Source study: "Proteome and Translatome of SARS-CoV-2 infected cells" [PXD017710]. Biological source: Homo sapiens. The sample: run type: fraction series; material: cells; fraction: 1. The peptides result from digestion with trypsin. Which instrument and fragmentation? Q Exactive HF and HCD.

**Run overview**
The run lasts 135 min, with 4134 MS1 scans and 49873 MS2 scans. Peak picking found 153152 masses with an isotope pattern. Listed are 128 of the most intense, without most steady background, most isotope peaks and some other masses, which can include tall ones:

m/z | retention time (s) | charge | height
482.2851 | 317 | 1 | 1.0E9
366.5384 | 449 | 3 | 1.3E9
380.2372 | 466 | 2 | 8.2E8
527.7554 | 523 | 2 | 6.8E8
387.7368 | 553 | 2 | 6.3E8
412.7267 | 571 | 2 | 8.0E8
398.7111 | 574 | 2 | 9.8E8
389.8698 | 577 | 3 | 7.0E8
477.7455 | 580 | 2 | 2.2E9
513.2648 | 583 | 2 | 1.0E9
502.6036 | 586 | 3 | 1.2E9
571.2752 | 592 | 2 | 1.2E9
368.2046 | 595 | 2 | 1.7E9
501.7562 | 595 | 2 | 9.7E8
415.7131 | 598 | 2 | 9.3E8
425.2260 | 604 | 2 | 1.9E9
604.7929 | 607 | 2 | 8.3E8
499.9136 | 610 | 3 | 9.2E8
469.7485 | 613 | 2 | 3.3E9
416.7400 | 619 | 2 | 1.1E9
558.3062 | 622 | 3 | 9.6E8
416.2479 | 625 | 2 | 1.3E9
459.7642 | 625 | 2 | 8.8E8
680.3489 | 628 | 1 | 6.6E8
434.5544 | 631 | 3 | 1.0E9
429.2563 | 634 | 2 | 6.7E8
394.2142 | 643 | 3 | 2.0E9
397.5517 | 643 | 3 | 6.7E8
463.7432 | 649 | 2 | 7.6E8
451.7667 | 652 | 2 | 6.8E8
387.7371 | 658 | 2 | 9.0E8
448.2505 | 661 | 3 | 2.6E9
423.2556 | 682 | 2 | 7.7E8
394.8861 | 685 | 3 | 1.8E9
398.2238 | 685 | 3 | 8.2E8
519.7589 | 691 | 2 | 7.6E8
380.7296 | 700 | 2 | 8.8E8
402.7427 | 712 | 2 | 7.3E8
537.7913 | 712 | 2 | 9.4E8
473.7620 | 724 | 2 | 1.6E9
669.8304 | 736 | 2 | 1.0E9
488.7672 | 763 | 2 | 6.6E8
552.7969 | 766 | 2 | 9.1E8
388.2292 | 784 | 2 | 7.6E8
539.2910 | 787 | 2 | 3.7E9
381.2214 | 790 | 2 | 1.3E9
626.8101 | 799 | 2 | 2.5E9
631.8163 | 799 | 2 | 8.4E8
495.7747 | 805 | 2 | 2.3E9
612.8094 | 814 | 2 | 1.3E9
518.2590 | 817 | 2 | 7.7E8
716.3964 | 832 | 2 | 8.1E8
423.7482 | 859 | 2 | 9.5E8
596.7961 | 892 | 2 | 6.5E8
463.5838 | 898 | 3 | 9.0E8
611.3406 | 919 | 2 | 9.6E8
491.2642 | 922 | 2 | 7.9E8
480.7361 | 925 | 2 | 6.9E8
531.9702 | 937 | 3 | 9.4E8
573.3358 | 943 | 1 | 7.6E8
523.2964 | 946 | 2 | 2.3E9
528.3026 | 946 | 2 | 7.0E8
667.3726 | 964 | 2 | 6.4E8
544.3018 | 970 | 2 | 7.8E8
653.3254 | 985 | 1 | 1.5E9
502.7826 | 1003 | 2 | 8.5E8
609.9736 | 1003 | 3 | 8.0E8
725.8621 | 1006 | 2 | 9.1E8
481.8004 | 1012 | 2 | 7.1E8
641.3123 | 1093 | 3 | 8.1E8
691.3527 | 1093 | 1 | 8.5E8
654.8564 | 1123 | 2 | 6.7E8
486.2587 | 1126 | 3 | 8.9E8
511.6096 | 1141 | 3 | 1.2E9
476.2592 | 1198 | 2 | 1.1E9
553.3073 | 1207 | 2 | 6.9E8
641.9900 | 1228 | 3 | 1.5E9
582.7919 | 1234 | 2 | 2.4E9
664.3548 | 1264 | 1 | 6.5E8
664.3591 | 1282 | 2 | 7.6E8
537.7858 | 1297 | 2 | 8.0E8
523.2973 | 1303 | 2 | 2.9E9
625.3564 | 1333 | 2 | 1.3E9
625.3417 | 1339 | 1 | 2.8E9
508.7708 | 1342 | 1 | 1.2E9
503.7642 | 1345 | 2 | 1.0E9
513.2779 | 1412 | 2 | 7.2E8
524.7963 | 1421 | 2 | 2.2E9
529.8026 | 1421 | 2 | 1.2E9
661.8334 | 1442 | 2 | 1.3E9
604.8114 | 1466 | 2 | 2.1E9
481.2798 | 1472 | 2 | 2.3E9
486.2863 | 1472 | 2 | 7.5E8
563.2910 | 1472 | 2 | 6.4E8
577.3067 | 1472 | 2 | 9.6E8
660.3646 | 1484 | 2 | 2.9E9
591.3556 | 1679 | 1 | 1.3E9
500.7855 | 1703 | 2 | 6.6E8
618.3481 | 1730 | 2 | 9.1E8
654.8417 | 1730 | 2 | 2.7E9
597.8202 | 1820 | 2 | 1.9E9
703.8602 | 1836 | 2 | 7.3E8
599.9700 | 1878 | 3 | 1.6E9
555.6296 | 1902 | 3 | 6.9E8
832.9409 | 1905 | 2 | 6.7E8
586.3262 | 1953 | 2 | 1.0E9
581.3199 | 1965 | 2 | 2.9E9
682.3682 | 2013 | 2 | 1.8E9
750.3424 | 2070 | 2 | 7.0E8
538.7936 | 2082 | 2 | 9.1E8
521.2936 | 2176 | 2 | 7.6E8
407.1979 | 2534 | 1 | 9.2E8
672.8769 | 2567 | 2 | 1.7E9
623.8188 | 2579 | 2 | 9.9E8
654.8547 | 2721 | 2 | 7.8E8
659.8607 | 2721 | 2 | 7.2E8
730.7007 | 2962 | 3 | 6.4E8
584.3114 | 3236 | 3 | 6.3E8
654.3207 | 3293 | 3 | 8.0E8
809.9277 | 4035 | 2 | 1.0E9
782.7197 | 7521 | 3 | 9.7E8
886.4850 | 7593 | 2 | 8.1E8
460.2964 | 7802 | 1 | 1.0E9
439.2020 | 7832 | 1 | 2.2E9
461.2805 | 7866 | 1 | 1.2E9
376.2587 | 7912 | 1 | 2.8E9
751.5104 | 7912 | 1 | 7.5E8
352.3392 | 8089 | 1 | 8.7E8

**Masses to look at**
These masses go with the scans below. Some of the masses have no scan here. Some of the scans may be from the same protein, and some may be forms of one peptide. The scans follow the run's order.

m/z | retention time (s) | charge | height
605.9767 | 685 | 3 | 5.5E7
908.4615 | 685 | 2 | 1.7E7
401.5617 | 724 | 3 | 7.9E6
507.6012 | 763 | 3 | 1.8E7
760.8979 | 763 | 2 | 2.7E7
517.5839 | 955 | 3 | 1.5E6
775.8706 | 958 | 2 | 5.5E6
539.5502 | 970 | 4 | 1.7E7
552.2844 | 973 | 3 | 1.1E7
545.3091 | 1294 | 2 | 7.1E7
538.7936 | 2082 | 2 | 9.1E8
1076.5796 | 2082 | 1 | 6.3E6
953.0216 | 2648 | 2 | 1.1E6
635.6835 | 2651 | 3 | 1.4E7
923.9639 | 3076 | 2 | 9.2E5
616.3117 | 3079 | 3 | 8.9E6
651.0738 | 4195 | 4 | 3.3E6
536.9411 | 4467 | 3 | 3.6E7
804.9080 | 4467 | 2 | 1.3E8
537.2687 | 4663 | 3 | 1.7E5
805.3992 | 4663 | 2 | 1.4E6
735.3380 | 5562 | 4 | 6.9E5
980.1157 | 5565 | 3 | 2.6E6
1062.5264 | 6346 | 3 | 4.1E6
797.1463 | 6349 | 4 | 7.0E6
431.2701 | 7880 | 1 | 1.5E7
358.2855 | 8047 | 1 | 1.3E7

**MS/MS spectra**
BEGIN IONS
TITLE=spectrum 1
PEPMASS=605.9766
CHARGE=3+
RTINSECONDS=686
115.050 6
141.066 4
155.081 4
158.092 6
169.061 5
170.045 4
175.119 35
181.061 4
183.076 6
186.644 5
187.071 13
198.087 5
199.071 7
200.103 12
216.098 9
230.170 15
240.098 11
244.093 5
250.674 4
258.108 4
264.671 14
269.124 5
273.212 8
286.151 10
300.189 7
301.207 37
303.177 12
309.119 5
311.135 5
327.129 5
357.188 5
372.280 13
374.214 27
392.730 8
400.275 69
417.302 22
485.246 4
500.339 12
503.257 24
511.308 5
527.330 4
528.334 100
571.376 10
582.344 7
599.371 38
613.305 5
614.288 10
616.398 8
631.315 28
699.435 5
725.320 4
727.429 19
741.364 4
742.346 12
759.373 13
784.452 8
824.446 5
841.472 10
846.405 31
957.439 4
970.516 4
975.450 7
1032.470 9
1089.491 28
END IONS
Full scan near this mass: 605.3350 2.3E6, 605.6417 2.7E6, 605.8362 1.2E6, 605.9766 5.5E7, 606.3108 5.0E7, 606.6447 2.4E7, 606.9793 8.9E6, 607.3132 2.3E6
Interpreted peaks: b3 (528.334); b2 (400.275); b4 (599.371); b1 (301.207); y1 (175.119); y7 (846.405); y5 (631.315); y10 (1089.491); y3 (374.214); y4 (503.257); b5 (727.429); whole tag (230.170); internal GE (187.071); a2 (372.280); y6 (759.373); a3 (500.339); internal QA (200.103); y6-NH3 (742.346); y2 (303.177); internal QE-H2O (240.098); y5-NH3 (614.288); b7 (841.472); y2-NH3 (286.151); a4 (571.376); internal SQ (216.098); y9 (1032.470); a1 (273.212); b6 (784.452); b4-NH3 (582.344); y8 (975.450); internal GG (115.050); y1-NH3 (158.092); a5 (699.435); y3-NH3 (357.188); y5-H2O (613.305); b7-NH3 (824.446); internal GGE (244.093); internal GE-H2O (169.061); internal SQ-H2O (198.087); b3-NH3 (511.308); b8 (970.516); internal QE (258.108); y4-H2O (485.246); y8-H2O (957.439); y6-H2O (741.364)
Sequence: (tmt)-AVQAQGGESQQEAQR (confidence 0.99)

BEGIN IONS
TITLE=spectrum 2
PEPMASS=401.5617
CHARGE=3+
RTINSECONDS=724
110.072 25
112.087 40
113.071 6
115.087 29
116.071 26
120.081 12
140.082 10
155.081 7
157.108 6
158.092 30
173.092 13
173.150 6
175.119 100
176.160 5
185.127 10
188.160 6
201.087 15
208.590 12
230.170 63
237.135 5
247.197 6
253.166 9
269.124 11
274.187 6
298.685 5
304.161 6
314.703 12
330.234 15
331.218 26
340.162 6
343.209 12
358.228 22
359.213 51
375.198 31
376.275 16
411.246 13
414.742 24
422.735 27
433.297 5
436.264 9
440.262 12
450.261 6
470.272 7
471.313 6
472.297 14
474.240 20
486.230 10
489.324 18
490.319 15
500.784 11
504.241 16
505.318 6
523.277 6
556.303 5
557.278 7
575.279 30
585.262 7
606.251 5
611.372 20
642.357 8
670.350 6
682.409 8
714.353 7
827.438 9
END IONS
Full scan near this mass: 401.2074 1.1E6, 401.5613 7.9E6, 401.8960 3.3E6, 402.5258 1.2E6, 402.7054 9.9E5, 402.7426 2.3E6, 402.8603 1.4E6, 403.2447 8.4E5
Interpreted peaks: y1 (175.119); whole tag (230.170); b1 (359.213); Imm-R-NH3 (112.087); y3 (375.198); y5 (575.279); y1-NH3 (158.092); y7²⁺ (422.735); a1 (331.218); b5²⁺ (414.742); b3-NH3 (611.372); y4 (504.241); internal AE (201.087); b2 (472.297); internal AE-CO (173.092); b3²⁺ (314.703); y4-H2O (486.230); y7-NH3 (827.438); b4-NH3 (682.409); y6-NH3 (714.353); internal LRAE (470.272); y1-H2O (157.108); y2 (304.161); b6²⁺ (450.261)
Sequence: (tmt)-ELRAEAER (confidence 0.99)

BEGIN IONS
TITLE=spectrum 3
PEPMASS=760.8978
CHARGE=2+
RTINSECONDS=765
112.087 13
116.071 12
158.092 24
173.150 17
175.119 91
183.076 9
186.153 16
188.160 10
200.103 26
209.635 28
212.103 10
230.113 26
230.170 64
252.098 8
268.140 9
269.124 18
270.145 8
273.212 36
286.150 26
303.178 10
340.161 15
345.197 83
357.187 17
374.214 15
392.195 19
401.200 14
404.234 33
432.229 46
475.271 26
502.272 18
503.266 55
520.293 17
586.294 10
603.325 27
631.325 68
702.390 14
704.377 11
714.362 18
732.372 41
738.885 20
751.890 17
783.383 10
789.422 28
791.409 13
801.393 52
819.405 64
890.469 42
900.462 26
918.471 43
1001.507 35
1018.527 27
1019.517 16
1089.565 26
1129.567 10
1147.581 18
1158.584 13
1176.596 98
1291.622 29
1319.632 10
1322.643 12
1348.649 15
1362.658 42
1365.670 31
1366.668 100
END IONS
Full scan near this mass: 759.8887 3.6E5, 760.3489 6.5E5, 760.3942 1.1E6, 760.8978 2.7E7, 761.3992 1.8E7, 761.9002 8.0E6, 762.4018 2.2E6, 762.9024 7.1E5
Interpreted peaks: y11 (1176.596); y1 (175.119); b1 (345.197); b4 (631.325); b6 (819.405); whole tag (230.170); b3 (503.266); b6-H2O (801.393); b2 (432.229); b7 (918.471); y8 (890.469); b5 (732.372); b8-H2O (1001.507); a2 (404.234); y7 (789.422); y9 (1018.527); y5 (603.325); y10 (1089.565); a3 (475.271); b7-H2O (900.462); internal AQ (200.103); internal QT (230.113); y2-NH3 (286.150); y1-NH3 (158.092); b9 (1147.581); y4 (502.272); b5-H2O (714.362); p-H2O²⁺ (751.890); y3-NH3 (357.187); b8 (1019.517); y3 (374.214); y6 (702.390); Imm-R-NH3 (112.087); a6 (791.409); y11-H2O (1158.584); a5 (704.377); b9-H2O (1129.567); internal QT-H2O (212.103); y5-NH3 (586.294); y2 (303.178)
Sequence: (tmt)-DSAQTSVTQAQR (confidence 0.99)

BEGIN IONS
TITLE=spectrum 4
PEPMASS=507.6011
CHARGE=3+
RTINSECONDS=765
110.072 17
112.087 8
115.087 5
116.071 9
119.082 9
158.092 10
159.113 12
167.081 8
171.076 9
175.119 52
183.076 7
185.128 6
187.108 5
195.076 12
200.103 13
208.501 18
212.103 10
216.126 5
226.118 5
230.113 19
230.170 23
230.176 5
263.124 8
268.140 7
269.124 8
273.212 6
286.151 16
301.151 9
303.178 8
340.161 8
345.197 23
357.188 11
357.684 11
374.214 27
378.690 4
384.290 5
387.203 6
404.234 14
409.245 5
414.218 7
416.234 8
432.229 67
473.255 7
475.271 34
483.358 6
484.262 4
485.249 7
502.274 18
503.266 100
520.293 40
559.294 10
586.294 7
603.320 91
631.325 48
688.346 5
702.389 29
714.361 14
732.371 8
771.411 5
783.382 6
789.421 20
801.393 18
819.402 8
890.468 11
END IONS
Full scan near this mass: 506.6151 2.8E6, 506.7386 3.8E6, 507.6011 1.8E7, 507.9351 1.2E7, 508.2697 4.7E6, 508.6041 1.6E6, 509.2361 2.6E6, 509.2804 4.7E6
Same neutral mass as scan 3, in a different charge state and at about the same time. Shared peaks include scan 3's y1, y2, y3, y4, y5, y6, y7 and y8.
Interpreted peaks: b3 (503.266); y5 (603.320); b2 (432.229); y1 (175.119); b4 (631.325); a3 (475.271); y6 (702.389); y3 (374.214); b1 (345.197); whole tag (230.170); y7 (789.421); internal QT (230.113); y4 (502.274); b6-H2O (801.393); y2-NH3 (286.151); a2 (404.234); b5-H2O (714.361); internal AQ (200.103); internal SV-CO (159.113); y8 (890.468); y3-NH3 (357.188); y1-NH3 (158.092); internal QT-H2O (212.103); internal AQT (301.151); b6 (819.402); Imm-R-NH3 (112.087); b5 (732.371); y2 (303.178); b2-H2O (414.218); y5-NH3 (586.294); internal SV (187.108); y7-H2O (771.411); y4-H2O (484.262)
Sequence: (tmt)-DSAQTSVTQAQR (confidence 0.99)

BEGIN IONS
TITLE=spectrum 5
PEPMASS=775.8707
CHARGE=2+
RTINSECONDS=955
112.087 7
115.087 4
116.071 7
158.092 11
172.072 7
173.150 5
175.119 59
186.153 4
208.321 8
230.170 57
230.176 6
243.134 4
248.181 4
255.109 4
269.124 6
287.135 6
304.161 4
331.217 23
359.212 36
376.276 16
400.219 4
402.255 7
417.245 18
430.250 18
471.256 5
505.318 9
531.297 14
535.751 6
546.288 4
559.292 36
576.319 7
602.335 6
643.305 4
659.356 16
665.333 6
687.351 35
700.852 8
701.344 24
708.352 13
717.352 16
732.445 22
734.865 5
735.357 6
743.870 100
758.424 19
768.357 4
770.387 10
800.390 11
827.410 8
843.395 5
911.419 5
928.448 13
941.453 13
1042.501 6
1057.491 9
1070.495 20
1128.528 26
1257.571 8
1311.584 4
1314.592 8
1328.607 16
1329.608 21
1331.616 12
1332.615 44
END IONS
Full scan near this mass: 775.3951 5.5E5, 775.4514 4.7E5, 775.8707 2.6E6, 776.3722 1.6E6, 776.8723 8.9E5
Interpreted peaks: p-CH4SO²⁺ (743.870); y1 (175.119); whole tag (230.170); b3 (559.292); b1 (359.212); b4 (687.351); y10-CH4SO (1128.528); a1 (331.217); b8-CH4SO (1070.495); b2 (430.250); y3 (417.245); y6 (717.352); a4 (659.356); a3 (531.297); b7-CH4SO (941.453); y8-CH4SO (928.448); y7-CH4SO (800.390); y1-NH3 (158.092); b5-CH4SO (770.387); y9-CH4SO (1057.491); b6-CH4SO (827.410); Imm-R-NH3 (112.087); a2 (402.255); y2-NH3 (287.135); y5-NH3 (643.305); y3-NH3 (400.219); y2 (304.161); y4 (546.288)
Sequence: (tmt)-EAEQM(ox)GNELER (confidence 0.99)

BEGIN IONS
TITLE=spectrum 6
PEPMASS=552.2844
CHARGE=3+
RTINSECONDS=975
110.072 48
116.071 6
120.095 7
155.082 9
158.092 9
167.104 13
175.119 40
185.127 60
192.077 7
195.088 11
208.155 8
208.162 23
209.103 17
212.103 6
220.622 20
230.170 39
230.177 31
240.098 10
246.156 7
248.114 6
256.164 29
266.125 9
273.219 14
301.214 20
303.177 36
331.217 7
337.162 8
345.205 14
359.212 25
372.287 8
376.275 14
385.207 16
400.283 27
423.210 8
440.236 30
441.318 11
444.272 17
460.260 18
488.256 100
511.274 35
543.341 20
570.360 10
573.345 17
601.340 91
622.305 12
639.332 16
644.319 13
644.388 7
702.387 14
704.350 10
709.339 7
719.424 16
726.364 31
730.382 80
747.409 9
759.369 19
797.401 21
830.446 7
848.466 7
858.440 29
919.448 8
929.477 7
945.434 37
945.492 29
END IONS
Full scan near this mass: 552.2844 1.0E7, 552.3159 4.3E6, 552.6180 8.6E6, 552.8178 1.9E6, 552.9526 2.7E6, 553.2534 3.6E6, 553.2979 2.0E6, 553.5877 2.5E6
Interpreted peaks: b2 (488.256); b3 (601.340); b4 (730.382); Imm-H (110.072); y1 (175.119); whole tag (230.170); y3 (303.177); y5 (511.274); y7 (726.364); y4 (440.236); b5 (858.440); b1 (359.212); y8 (797.401); y4²⁺ (220.622); a2 (460.260); internal AH (209.103); a3 (573.345); y6 (639.332); a4 (702.387); y6-NH3 (622.305); internal HG (195.088); y1-NH3 (158.092); internal AHG (266.125); internal QAH (337.162); y4-NH3 (423.210); a1 (331.217); y7-NH3 (709.339); y2 (246.156); a5 (830.446); b6 (929.477)
Sequence: (tmt)-EELEQASQAHGAR (confidence 0.99)

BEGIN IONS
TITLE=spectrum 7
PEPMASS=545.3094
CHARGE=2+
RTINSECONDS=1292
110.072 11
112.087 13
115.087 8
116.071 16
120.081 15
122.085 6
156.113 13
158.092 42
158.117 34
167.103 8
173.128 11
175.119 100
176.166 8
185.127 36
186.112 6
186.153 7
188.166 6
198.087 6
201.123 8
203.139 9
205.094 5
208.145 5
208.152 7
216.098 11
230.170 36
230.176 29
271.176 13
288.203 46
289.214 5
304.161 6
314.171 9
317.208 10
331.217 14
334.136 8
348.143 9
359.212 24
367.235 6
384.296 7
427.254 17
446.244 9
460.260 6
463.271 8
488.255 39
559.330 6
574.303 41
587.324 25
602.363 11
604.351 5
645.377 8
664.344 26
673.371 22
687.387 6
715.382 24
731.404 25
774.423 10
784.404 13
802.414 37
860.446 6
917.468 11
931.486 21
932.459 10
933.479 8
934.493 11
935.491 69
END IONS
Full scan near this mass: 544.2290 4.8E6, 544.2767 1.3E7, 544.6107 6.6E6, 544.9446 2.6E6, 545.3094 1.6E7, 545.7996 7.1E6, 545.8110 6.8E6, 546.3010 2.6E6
Interpreted peaks: y1 (175.119); y2 (288.203); y1-NH3 (158.092); b2 (488.255); b5 (802.414); whole tag (230.170); b3 (587.324); y6 (731.404); b4 (715.382); b1 (359.212); a1 (331.217); Imm-R-NH3 (112.087); b5-H2O (784.404); y2-NH3 (271.176); y5 (602.363); a5 (774.423); a2 (460.260); a4 (687.387); a3 (559.330)
Sequence: (tmt)-EEVQSLR (confidence 0.95)

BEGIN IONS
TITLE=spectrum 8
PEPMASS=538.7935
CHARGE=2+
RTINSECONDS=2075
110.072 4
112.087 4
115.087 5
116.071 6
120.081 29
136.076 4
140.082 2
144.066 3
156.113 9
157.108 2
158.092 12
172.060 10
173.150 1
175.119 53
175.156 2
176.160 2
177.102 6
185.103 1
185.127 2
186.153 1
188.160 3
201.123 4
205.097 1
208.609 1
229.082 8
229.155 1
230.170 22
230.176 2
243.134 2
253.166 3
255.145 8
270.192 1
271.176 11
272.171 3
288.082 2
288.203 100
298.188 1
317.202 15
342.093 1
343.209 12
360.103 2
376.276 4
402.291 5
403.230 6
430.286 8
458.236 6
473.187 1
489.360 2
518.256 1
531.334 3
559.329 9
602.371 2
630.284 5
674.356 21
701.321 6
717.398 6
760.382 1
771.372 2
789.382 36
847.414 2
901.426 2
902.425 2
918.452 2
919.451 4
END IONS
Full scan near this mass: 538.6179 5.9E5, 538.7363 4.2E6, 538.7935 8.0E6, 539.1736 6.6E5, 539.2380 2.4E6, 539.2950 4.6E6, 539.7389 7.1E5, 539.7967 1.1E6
Interpreted peaks: y2 (288.203); y1 (175.119); b5 (789.382); whole tag (230.170); b4 (674.356); b1 (317.202); y1-NH3 (158.092); y2-NH3 (271.176); b3 (559.329); b2 (430.286); y3 (403.230); a2 (402.291); Imm-R-NH3 (112.087); a3 (531.334); b5-H2O (771.372); y1-H2O (157.108); internal LE (243.134); internal EDD (360.103); y2-H2O (270.192); internal EDD-H2O (342.093); y6 (760.382); internal LEDD (473.187); y4 (518.256)
Sequence: (tmt)-SLEDDIR (confidence 0.99)

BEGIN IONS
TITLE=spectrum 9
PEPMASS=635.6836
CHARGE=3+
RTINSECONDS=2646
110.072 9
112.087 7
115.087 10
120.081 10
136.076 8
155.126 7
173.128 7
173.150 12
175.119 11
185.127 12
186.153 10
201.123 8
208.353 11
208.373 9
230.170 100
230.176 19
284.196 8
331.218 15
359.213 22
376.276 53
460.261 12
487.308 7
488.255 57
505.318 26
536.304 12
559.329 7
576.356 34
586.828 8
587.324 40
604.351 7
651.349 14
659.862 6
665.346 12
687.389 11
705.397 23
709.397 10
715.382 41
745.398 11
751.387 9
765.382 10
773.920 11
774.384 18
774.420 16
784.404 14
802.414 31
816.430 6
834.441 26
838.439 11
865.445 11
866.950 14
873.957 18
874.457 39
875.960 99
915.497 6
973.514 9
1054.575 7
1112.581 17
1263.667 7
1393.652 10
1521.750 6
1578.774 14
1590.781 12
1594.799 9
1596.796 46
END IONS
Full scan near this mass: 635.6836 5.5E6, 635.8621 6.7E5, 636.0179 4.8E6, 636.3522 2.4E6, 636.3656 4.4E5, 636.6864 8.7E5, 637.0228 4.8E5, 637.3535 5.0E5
Compared with scan 7, this peptide measures about 815.42 Da heavier. The peaks in common include that scan's b1, b2, b3, b4 and b5.
Interpreted peaks: whole tag (230.170); b2 (488.255); y1 (376.276); b4 (715.382); b3 (587.324); y3 (576.356); b5 (802.414); y5 (834.441); y2 (505.318); y4 (705.397); b1 (359.213); a5 (774.420); a1 (331.218); y9-NH3²⁺ (651.349); b5-H2O (784.404); b7²⁺ (536.304); b9²⁺ (665.346); a2 (460.261); y11²⁺ (773.920); y4-H2O (687.389); y10²⁺ (709.397); b11²⁺ (765.382); y6-NH3 (973.514); y8-H2O²⁺ (586.828); internal SL (201.123); b7-NH3 (1054.575); internal SL-CO (173.128); y2-H2O (487.308); Imm-R-NH3 (112.087); a3 (559.329); b6 (915.497); y9²⁺ (659.862); y5-H2O (816.430)
Sequence: (tmt)-EEVQSLREEAEK(tmt) (confidence 0.99)

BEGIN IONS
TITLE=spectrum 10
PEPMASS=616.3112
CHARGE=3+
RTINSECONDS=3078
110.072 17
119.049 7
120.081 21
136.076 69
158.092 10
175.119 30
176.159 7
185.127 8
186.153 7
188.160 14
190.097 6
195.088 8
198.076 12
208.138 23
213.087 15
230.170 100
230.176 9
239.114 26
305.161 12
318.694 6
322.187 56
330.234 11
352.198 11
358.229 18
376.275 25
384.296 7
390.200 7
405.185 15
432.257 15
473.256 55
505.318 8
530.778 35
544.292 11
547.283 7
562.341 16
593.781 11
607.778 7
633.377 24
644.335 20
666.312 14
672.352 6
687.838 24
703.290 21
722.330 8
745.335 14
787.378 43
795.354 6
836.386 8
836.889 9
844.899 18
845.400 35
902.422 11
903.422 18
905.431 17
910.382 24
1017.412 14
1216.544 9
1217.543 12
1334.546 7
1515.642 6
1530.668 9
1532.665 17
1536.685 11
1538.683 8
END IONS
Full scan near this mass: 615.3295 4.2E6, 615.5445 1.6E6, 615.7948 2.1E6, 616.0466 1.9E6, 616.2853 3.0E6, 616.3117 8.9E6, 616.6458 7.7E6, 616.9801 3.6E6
Interpreted peaks: whole tag (230.170); Imm-Y (136.076); b2 (473.256); b5 (787.378); y7²⁺ (530.778); y1 (376.275); y4 (633.377); y10²⁺ (687.838); b1 (358.229); y3 (562.341); a1 (330.234); b3 (544.292); y2 (505.318); b4 (672.352)
Sequence: (tmt)-QDAQDLYEAGEK(tmt) with a sodium ion in place of a proton (+21.982 Da) (unlocalised) (confidence 0.90)

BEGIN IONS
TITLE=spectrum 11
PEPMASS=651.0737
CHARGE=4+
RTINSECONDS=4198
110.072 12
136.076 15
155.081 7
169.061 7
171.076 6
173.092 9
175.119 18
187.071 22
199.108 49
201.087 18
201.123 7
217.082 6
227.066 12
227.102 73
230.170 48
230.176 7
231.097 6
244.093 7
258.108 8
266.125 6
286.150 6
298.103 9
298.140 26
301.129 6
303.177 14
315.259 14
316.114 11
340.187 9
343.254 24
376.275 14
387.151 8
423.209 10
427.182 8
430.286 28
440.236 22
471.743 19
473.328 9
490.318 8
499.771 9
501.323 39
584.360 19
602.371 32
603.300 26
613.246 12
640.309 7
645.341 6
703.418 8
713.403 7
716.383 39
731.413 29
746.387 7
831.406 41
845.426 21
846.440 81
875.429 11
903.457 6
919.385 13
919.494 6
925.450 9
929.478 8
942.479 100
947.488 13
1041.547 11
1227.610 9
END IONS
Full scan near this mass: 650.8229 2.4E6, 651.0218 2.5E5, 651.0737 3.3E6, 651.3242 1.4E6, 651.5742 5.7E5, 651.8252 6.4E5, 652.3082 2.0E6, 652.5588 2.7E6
Interpreted peaks: y7 (942.479); b6 (846.440); internal PE (227.102); internal TP (199.108); whole tag (230.170); y5 (716.383); b3 (501.323); b4 (602.371); b5 (731.413); b2 (430.286); y4 (603.300); internal PEA (298.140); b1 (343.254); y3 (440.236); internal EG (187.071); y6 (845.426); b4-H2O (584.360); y7²⁺ (471.743); y1 (175.119); internal EA (201.087); Imm-Y (136.076); y2 (303.177); a1 (315.259); b7 (947.488); internal PEAEGE (613.246); Imm-H (110.072); y8 (1041.547); internal EGE (316.114); y7-NH3 (925.450); y10 (1227.610); a3 (473.328); internal AT (173.092); internal PEL (340.187); internal EGE-H2O (298.103); internal PEAE (427.182); internal EAEG (387.151); internal AEG (258.108); a5 (703.418); b7-H2O (929.478); internal AT-H2O (155.081); b5-H2O (713.403); internal EG-H2O (169.061); internal PELYH (640.309); internal HQ (266.125); internal TE (231.097); internal YH (301.129); a7 (919.494); internal DT (217.082); y2-NH3 (286.150)
Sequence: (tmt)-ISATEDTPEAEGEVPELYHQR as its M+1 isotope (confidence 0.99)

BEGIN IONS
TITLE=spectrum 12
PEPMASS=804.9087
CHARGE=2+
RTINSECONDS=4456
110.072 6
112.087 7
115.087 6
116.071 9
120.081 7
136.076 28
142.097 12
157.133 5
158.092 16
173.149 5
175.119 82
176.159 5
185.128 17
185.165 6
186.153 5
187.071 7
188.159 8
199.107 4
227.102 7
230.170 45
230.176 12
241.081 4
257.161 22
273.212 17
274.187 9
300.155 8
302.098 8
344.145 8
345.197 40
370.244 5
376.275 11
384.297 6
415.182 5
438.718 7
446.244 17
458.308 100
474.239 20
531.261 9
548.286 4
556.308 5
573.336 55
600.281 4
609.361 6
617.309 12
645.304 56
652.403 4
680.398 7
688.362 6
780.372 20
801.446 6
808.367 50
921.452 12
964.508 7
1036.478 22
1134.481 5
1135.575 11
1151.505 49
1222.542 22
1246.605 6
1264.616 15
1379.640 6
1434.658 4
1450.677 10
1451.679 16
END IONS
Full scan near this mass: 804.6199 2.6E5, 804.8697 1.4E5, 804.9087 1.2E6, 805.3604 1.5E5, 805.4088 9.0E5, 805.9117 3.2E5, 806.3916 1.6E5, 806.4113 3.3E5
Interpreted peaks: y4 (458.308); y1 (175.119); b4 (645.304); y5 (573.336); b5 (808.367); b8 (1151.505); whole tag (230.170); b1 (345.197); Imm-Y (136.076); b9 (1222.542); y2-NH3 (257.161); b7 (1036.478); a5 (780.372); b2 (474.239); internal AL (185.128); a2 (446.244); y1-NH3 (158.092); y11 (1264.616); b6 (921.452); a4 (617.309); y10 (1135.575); y2 (274.187); b3 (531.261); internal DAL (300.155); internal LDD (344.145); internal DDA (302.098); Imm-R-NH3 (112.087); internal EG (187.071); y8 (964.508); y7 (801.446); y6 (688.362); y11-H2O (1246.605); internal AL-CO (157.133); b8-NH3 (1134.481); y5-NH3 (556.308); internal LDDA (415.182); y3-NH3 (370.244)
Sequence: (tmt)-DEGNYLDDALVR (confidence 0.99)

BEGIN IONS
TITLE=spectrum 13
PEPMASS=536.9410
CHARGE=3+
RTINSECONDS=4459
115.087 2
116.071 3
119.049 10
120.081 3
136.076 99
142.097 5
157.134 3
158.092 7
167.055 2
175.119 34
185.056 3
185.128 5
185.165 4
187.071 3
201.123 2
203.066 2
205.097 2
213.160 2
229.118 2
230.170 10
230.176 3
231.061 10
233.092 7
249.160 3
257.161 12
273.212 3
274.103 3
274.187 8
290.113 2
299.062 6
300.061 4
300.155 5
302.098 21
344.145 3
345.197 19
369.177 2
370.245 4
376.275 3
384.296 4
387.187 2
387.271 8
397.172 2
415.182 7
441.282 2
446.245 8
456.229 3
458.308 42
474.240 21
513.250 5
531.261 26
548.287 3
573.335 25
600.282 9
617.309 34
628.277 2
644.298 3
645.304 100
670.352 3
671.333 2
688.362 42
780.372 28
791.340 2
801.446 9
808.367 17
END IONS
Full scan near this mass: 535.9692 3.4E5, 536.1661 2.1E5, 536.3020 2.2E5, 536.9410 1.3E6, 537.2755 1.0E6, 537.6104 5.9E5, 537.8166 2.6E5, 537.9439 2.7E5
Same neutral mass as scan 12, at another charge and at about the same time. Recurring here: scan 12's b4, b5, y1, y2, y4, y5, y6 and y7.
Interpreted peaks: b4 (645.304); Imm-Y (136.076); y6 (688.362); y4 (458.308); a4 (617.309); y1 (175.119); a5 (780.372); b3 (531.261); y5 (573.335); internal DDA (302.098); b2 (474.240); b1 (345.197); b5 (808.367); y2-NH3 (257.161); whole tag (230.170); internal DD (231.061); y7 (801.446); y3 (387.271); y2 (274.187); a2 (446.245); internal LDDA (415.182); y1-NH3 (158.092); b3-H2O (513.250); internal DAL (300.155); internal AL (185.128); y3-NH3 (370.245); internal LV-CO (185.165); internal LDD (344.145); internal EG (187.071); b2-H2O (456.229); internal AL-CO (157.134); y6-H2O (670.352); y4-NH3 (441.282); b5-NH3 (791.340); b4-NH3 (628.277); internal LV (213.160); internal LD-CO (201.123); internal DD-CO (203.066); internal LD (229.118); y6-NH3 (671.333)
Sequence: (tmt)-DEGNYLDDALVR (confidence 0.99)

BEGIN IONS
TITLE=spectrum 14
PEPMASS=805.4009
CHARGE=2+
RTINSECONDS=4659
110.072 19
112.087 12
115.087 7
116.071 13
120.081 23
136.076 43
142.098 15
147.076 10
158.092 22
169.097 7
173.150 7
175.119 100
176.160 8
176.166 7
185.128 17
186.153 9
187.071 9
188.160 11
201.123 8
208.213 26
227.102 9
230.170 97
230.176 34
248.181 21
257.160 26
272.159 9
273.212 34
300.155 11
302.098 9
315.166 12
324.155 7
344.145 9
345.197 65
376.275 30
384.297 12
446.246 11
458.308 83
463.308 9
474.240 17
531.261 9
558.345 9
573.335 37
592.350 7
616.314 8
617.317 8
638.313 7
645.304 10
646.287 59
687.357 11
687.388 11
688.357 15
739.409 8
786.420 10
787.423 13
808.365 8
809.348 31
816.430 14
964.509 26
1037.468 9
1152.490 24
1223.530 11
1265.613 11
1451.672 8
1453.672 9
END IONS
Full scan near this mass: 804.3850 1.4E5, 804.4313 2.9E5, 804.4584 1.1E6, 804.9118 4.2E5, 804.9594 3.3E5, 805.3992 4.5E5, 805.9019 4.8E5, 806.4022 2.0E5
Compared with scan 12, the neutral mass is about 0.98 Da heavier. The peaks in common include that scan's b1, b2, b3, y1, y4, y5, y6 and y8. Moved by the same mass: scan 12's b4 to 646.287, b5 to 809.348, b7 to 1037.468, b8 to 1152.490, b9 to 1223.530.
Interpreted peaks: y1 (175.119); whole tag (230.170); y4 (458.308); b1 (345.197); b4 (646.287); Imm-Y (136.076); y5 (573.335); b5 (809.348); y2-NH3 (257.160); y8 (964.509); b8 (1152.490); y1-NH3 (158.092); internal AL (185.128); b2 (474.240); y6 (688.357); Imm-R-NH3 (112.087); internal DAL (300.155); b9 (1223.530); a2 (446.246); internal EG (187.071); b3 (531.261); b7 (1037.468); internal EGN(deam) (302.098); internal LDD (344.145)
Sequence: (tmt)-DEGN(deam)YLDDALVR (confidence 0.99)

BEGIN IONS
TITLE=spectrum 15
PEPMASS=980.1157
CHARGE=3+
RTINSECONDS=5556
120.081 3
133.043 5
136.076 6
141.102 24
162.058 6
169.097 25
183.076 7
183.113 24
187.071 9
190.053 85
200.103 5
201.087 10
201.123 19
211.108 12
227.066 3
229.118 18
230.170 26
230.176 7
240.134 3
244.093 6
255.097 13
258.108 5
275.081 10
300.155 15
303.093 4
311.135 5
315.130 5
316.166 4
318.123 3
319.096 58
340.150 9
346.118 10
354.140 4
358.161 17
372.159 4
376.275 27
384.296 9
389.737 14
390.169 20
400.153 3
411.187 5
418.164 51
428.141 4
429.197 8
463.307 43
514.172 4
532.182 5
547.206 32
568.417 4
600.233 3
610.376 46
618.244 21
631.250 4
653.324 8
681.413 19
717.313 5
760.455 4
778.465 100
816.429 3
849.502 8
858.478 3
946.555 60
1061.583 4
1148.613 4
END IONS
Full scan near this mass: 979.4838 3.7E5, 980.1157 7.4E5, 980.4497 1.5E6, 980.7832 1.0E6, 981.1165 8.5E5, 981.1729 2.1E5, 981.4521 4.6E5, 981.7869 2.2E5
Interpreted peaks: y5 (778.465); b1 (190.053); y7 (946.555); b2 (319.096); b3 (418.164); y3 (610.376); y2 (463.307); b4 (547.206); y1 (376.275); whole tag (230.170); internal PA (169.097); internal PA-CO (141.102); b5 (618.244); a3 (390.169); y4 (681.413); internal EV-CO (201.123); internal EV (229.118); internal EVE (358.161); internal VEA (300.155); y5²⁺ (389.737); b2-CH4SO (255.097); internal EV-H2O (211.108); internal C(cam)GG (275.081); internal EA (201.087); internal C(cam)GGA (346.118); internal GE (187.071); internal EVE-H2O (340.150); y6 (849.502); internal EVEA (429.197); internal EA-H2O (183.076); a1 (162.058); internal QD (244.093); internal AQD (315.130); internal AQ (200.103); internal AGE (258.108); Imm-C(cam) (133.043); b6 (717.313); internal PAF (316.166); y8 (1061.583); y5-H2O (760.455); y9 (1148.613); Imm-F (120.081); internal APA (240.134); b3-H2O (400.153); b5-H2O (600.233)
Sequence: (ac)-M(ox)EVEAVC(cam)GGAGEVEAQDSDPAPAFSK(tmt) (confidence 0.99)

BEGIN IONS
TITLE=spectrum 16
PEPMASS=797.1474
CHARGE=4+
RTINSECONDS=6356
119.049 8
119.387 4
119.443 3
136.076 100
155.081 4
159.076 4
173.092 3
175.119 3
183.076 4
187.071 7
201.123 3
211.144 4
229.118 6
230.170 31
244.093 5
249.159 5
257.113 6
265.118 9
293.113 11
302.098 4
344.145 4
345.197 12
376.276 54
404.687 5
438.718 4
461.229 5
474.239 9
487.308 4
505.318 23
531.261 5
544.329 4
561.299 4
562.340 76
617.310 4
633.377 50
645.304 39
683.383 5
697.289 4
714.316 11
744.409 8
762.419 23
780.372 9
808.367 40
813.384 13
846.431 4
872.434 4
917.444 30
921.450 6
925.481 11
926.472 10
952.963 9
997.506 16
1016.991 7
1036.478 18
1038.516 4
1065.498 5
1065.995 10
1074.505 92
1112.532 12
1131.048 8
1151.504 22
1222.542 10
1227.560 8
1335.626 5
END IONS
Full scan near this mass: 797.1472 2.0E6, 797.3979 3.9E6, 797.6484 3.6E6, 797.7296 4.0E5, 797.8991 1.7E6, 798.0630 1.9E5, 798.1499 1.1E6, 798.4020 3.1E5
Relative to scan 12, this peptide measures about 1576.76 Da heavier. The peaks in common include scan 12's b2, b3, b4, b5, b6, b7, b8 and b9.
Interpreted peaks: Imm-Y (136.076); b17²⁺ (1074.505); y3 (562.340); y1 (376.276); y4 (633.377); b5 (808.367); b4 (645.304); whole tag (230.170); b14²⁺ (917.444); y2 (505.318); y5 (762.419); b8 (1151.504); b7 (1036.478); b1 (345.197); internal YE (293.113); y6 (925.481); b9 (1222.542); b17-NH3²⁺ (1065.995); b15²⁺ (952.963); b2 (474.239); a5 (780.372); internal YE-CO (265.118); y5-H2O (744.409); b18²⁺ (1131.048); b16²⁺ (1016.991); internal EG (187.071); b6 (921.450); internal LD (229.118); internal QD (244.093); b3 (531.261); b17-H2O²⁺ (1065.498); b10 (1335.626); y3-H2O (544.329); a4 (617.310); y2-H2O (487.308); internal LDD (344.145); internal DDA (302.098); internal EG-CO (159.076); internal LD-CO (201.123)
Sequence: (tmt)-DEGNYLDDALVRQDAQDLYEAGEK(tmt) (confidence 0.99)

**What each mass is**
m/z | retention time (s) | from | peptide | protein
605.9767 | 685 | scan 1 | (tmt)-AVQAQGGESQQEAQR | NUMA1
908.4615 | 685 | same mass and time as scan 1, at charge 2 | (tmt)-AVQAQGGESQQEAQR | NUMA1
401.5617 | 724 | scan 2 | (tmt)-ELRAEAER | NUMA1
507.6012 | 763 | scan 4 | (tmt)-DSAQTSVTQAQR | NUMA1
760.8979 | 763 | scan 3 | (tmt)-DSAQTSVTQAQR | NUMA1
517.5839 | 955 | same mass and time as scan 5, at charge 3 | (tmt)-EAEQM(ox)GNELER | NUMA1
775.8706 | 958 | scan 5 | (tmt)-EAEQM(ox)GNELER | NUMA1
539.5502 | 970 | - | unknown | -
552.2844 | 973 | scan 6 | (tmt)-EELEQASQAHGAR | NUMA1
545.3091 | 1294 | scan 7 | (tmt)-EEVQSLR | NUMA1
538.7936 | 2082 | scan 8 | (tmt)-SLEDDIR | ANXA4
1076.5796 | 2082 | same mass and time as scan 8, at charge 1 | (tmt)-SLEDDIR | ANXA4
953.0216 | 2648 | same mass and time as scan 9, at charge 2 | (tmt)-EEVQSLREEAEK(tmt) | NUMA1
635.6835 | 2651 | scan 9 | (tmt)-EEVQSLREEAEK(tmt) | NUMA1
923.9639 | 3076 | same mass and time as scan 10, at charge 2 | (tmt)-QDAQDLYEAGEK(tmt) with a sodium ion in place of a proton (+21.982 Da) (unlocalised) | ANXA4
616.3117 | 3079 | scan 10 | (tmt)-QDAQDLYEAGEK(tmt) plus a sodium ion in place of a proton (+21.982 Da), site not determined | ANXA4
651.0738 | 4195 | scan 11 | (tmt)-ISATEDTPEAEGEVPELYHQR as its M+1 isotope | KIFBP
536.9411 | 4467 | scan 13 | (tmt)-DEGNYLDDALVR | ANXA4
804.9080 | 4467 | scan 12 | (tmt)-DEGNYLDDALVR | ANXA4
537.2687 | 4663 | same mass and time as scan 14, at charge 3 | (tmt)-DEGN(deam)YLDDALVR | ANXA4
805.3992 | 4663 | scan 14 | (tmt)-DEGN(deam)YLDDALVR | ANXA4
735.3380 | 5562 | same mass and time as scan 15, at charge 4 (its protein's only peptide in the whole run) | (ac)-M(ox)EVEAVC(cam)GGAGEVEAQDSDPAPAFSK(tmt) | RFC2 (rests on one peptide)
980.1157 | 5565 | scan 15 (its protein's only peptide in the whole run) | (ac)-M(ox)EVEAVC(cam)GGAGEVEAQDSDPAPAFSK(tmt) | RFC2 (rests on one peptide)
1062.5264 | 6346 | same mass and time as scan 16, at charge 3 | (tmt)-DEGNYLDDALVRQDAQDLYEAGEK(tmt) | ANXA4
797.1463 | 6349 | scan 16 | (tmt)-DEGNYLDDALVRQDAQDLYEAGEK(tmt) | ANXA4
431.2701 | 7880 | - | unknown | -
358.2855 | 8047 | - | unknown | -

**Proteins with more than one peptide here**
- Scans 1, 2, 3, 4, 5, 6, 7 and 9: 7 peptides of Nuclear mitotic apparatus protein 1 (NUMA1, Q14980). These scans cover residues 483-495, 632-643, 973-983, 1292-1303, 1574-1588 and 1647-1654 of its 2115 residues.
- Scans 8, 10, 12, 13, 14 and 16: 4 peptides of Annexin A4 (ANXA4, P09525). These scans cover residues 135-141 and 161-184 of its 319 residues.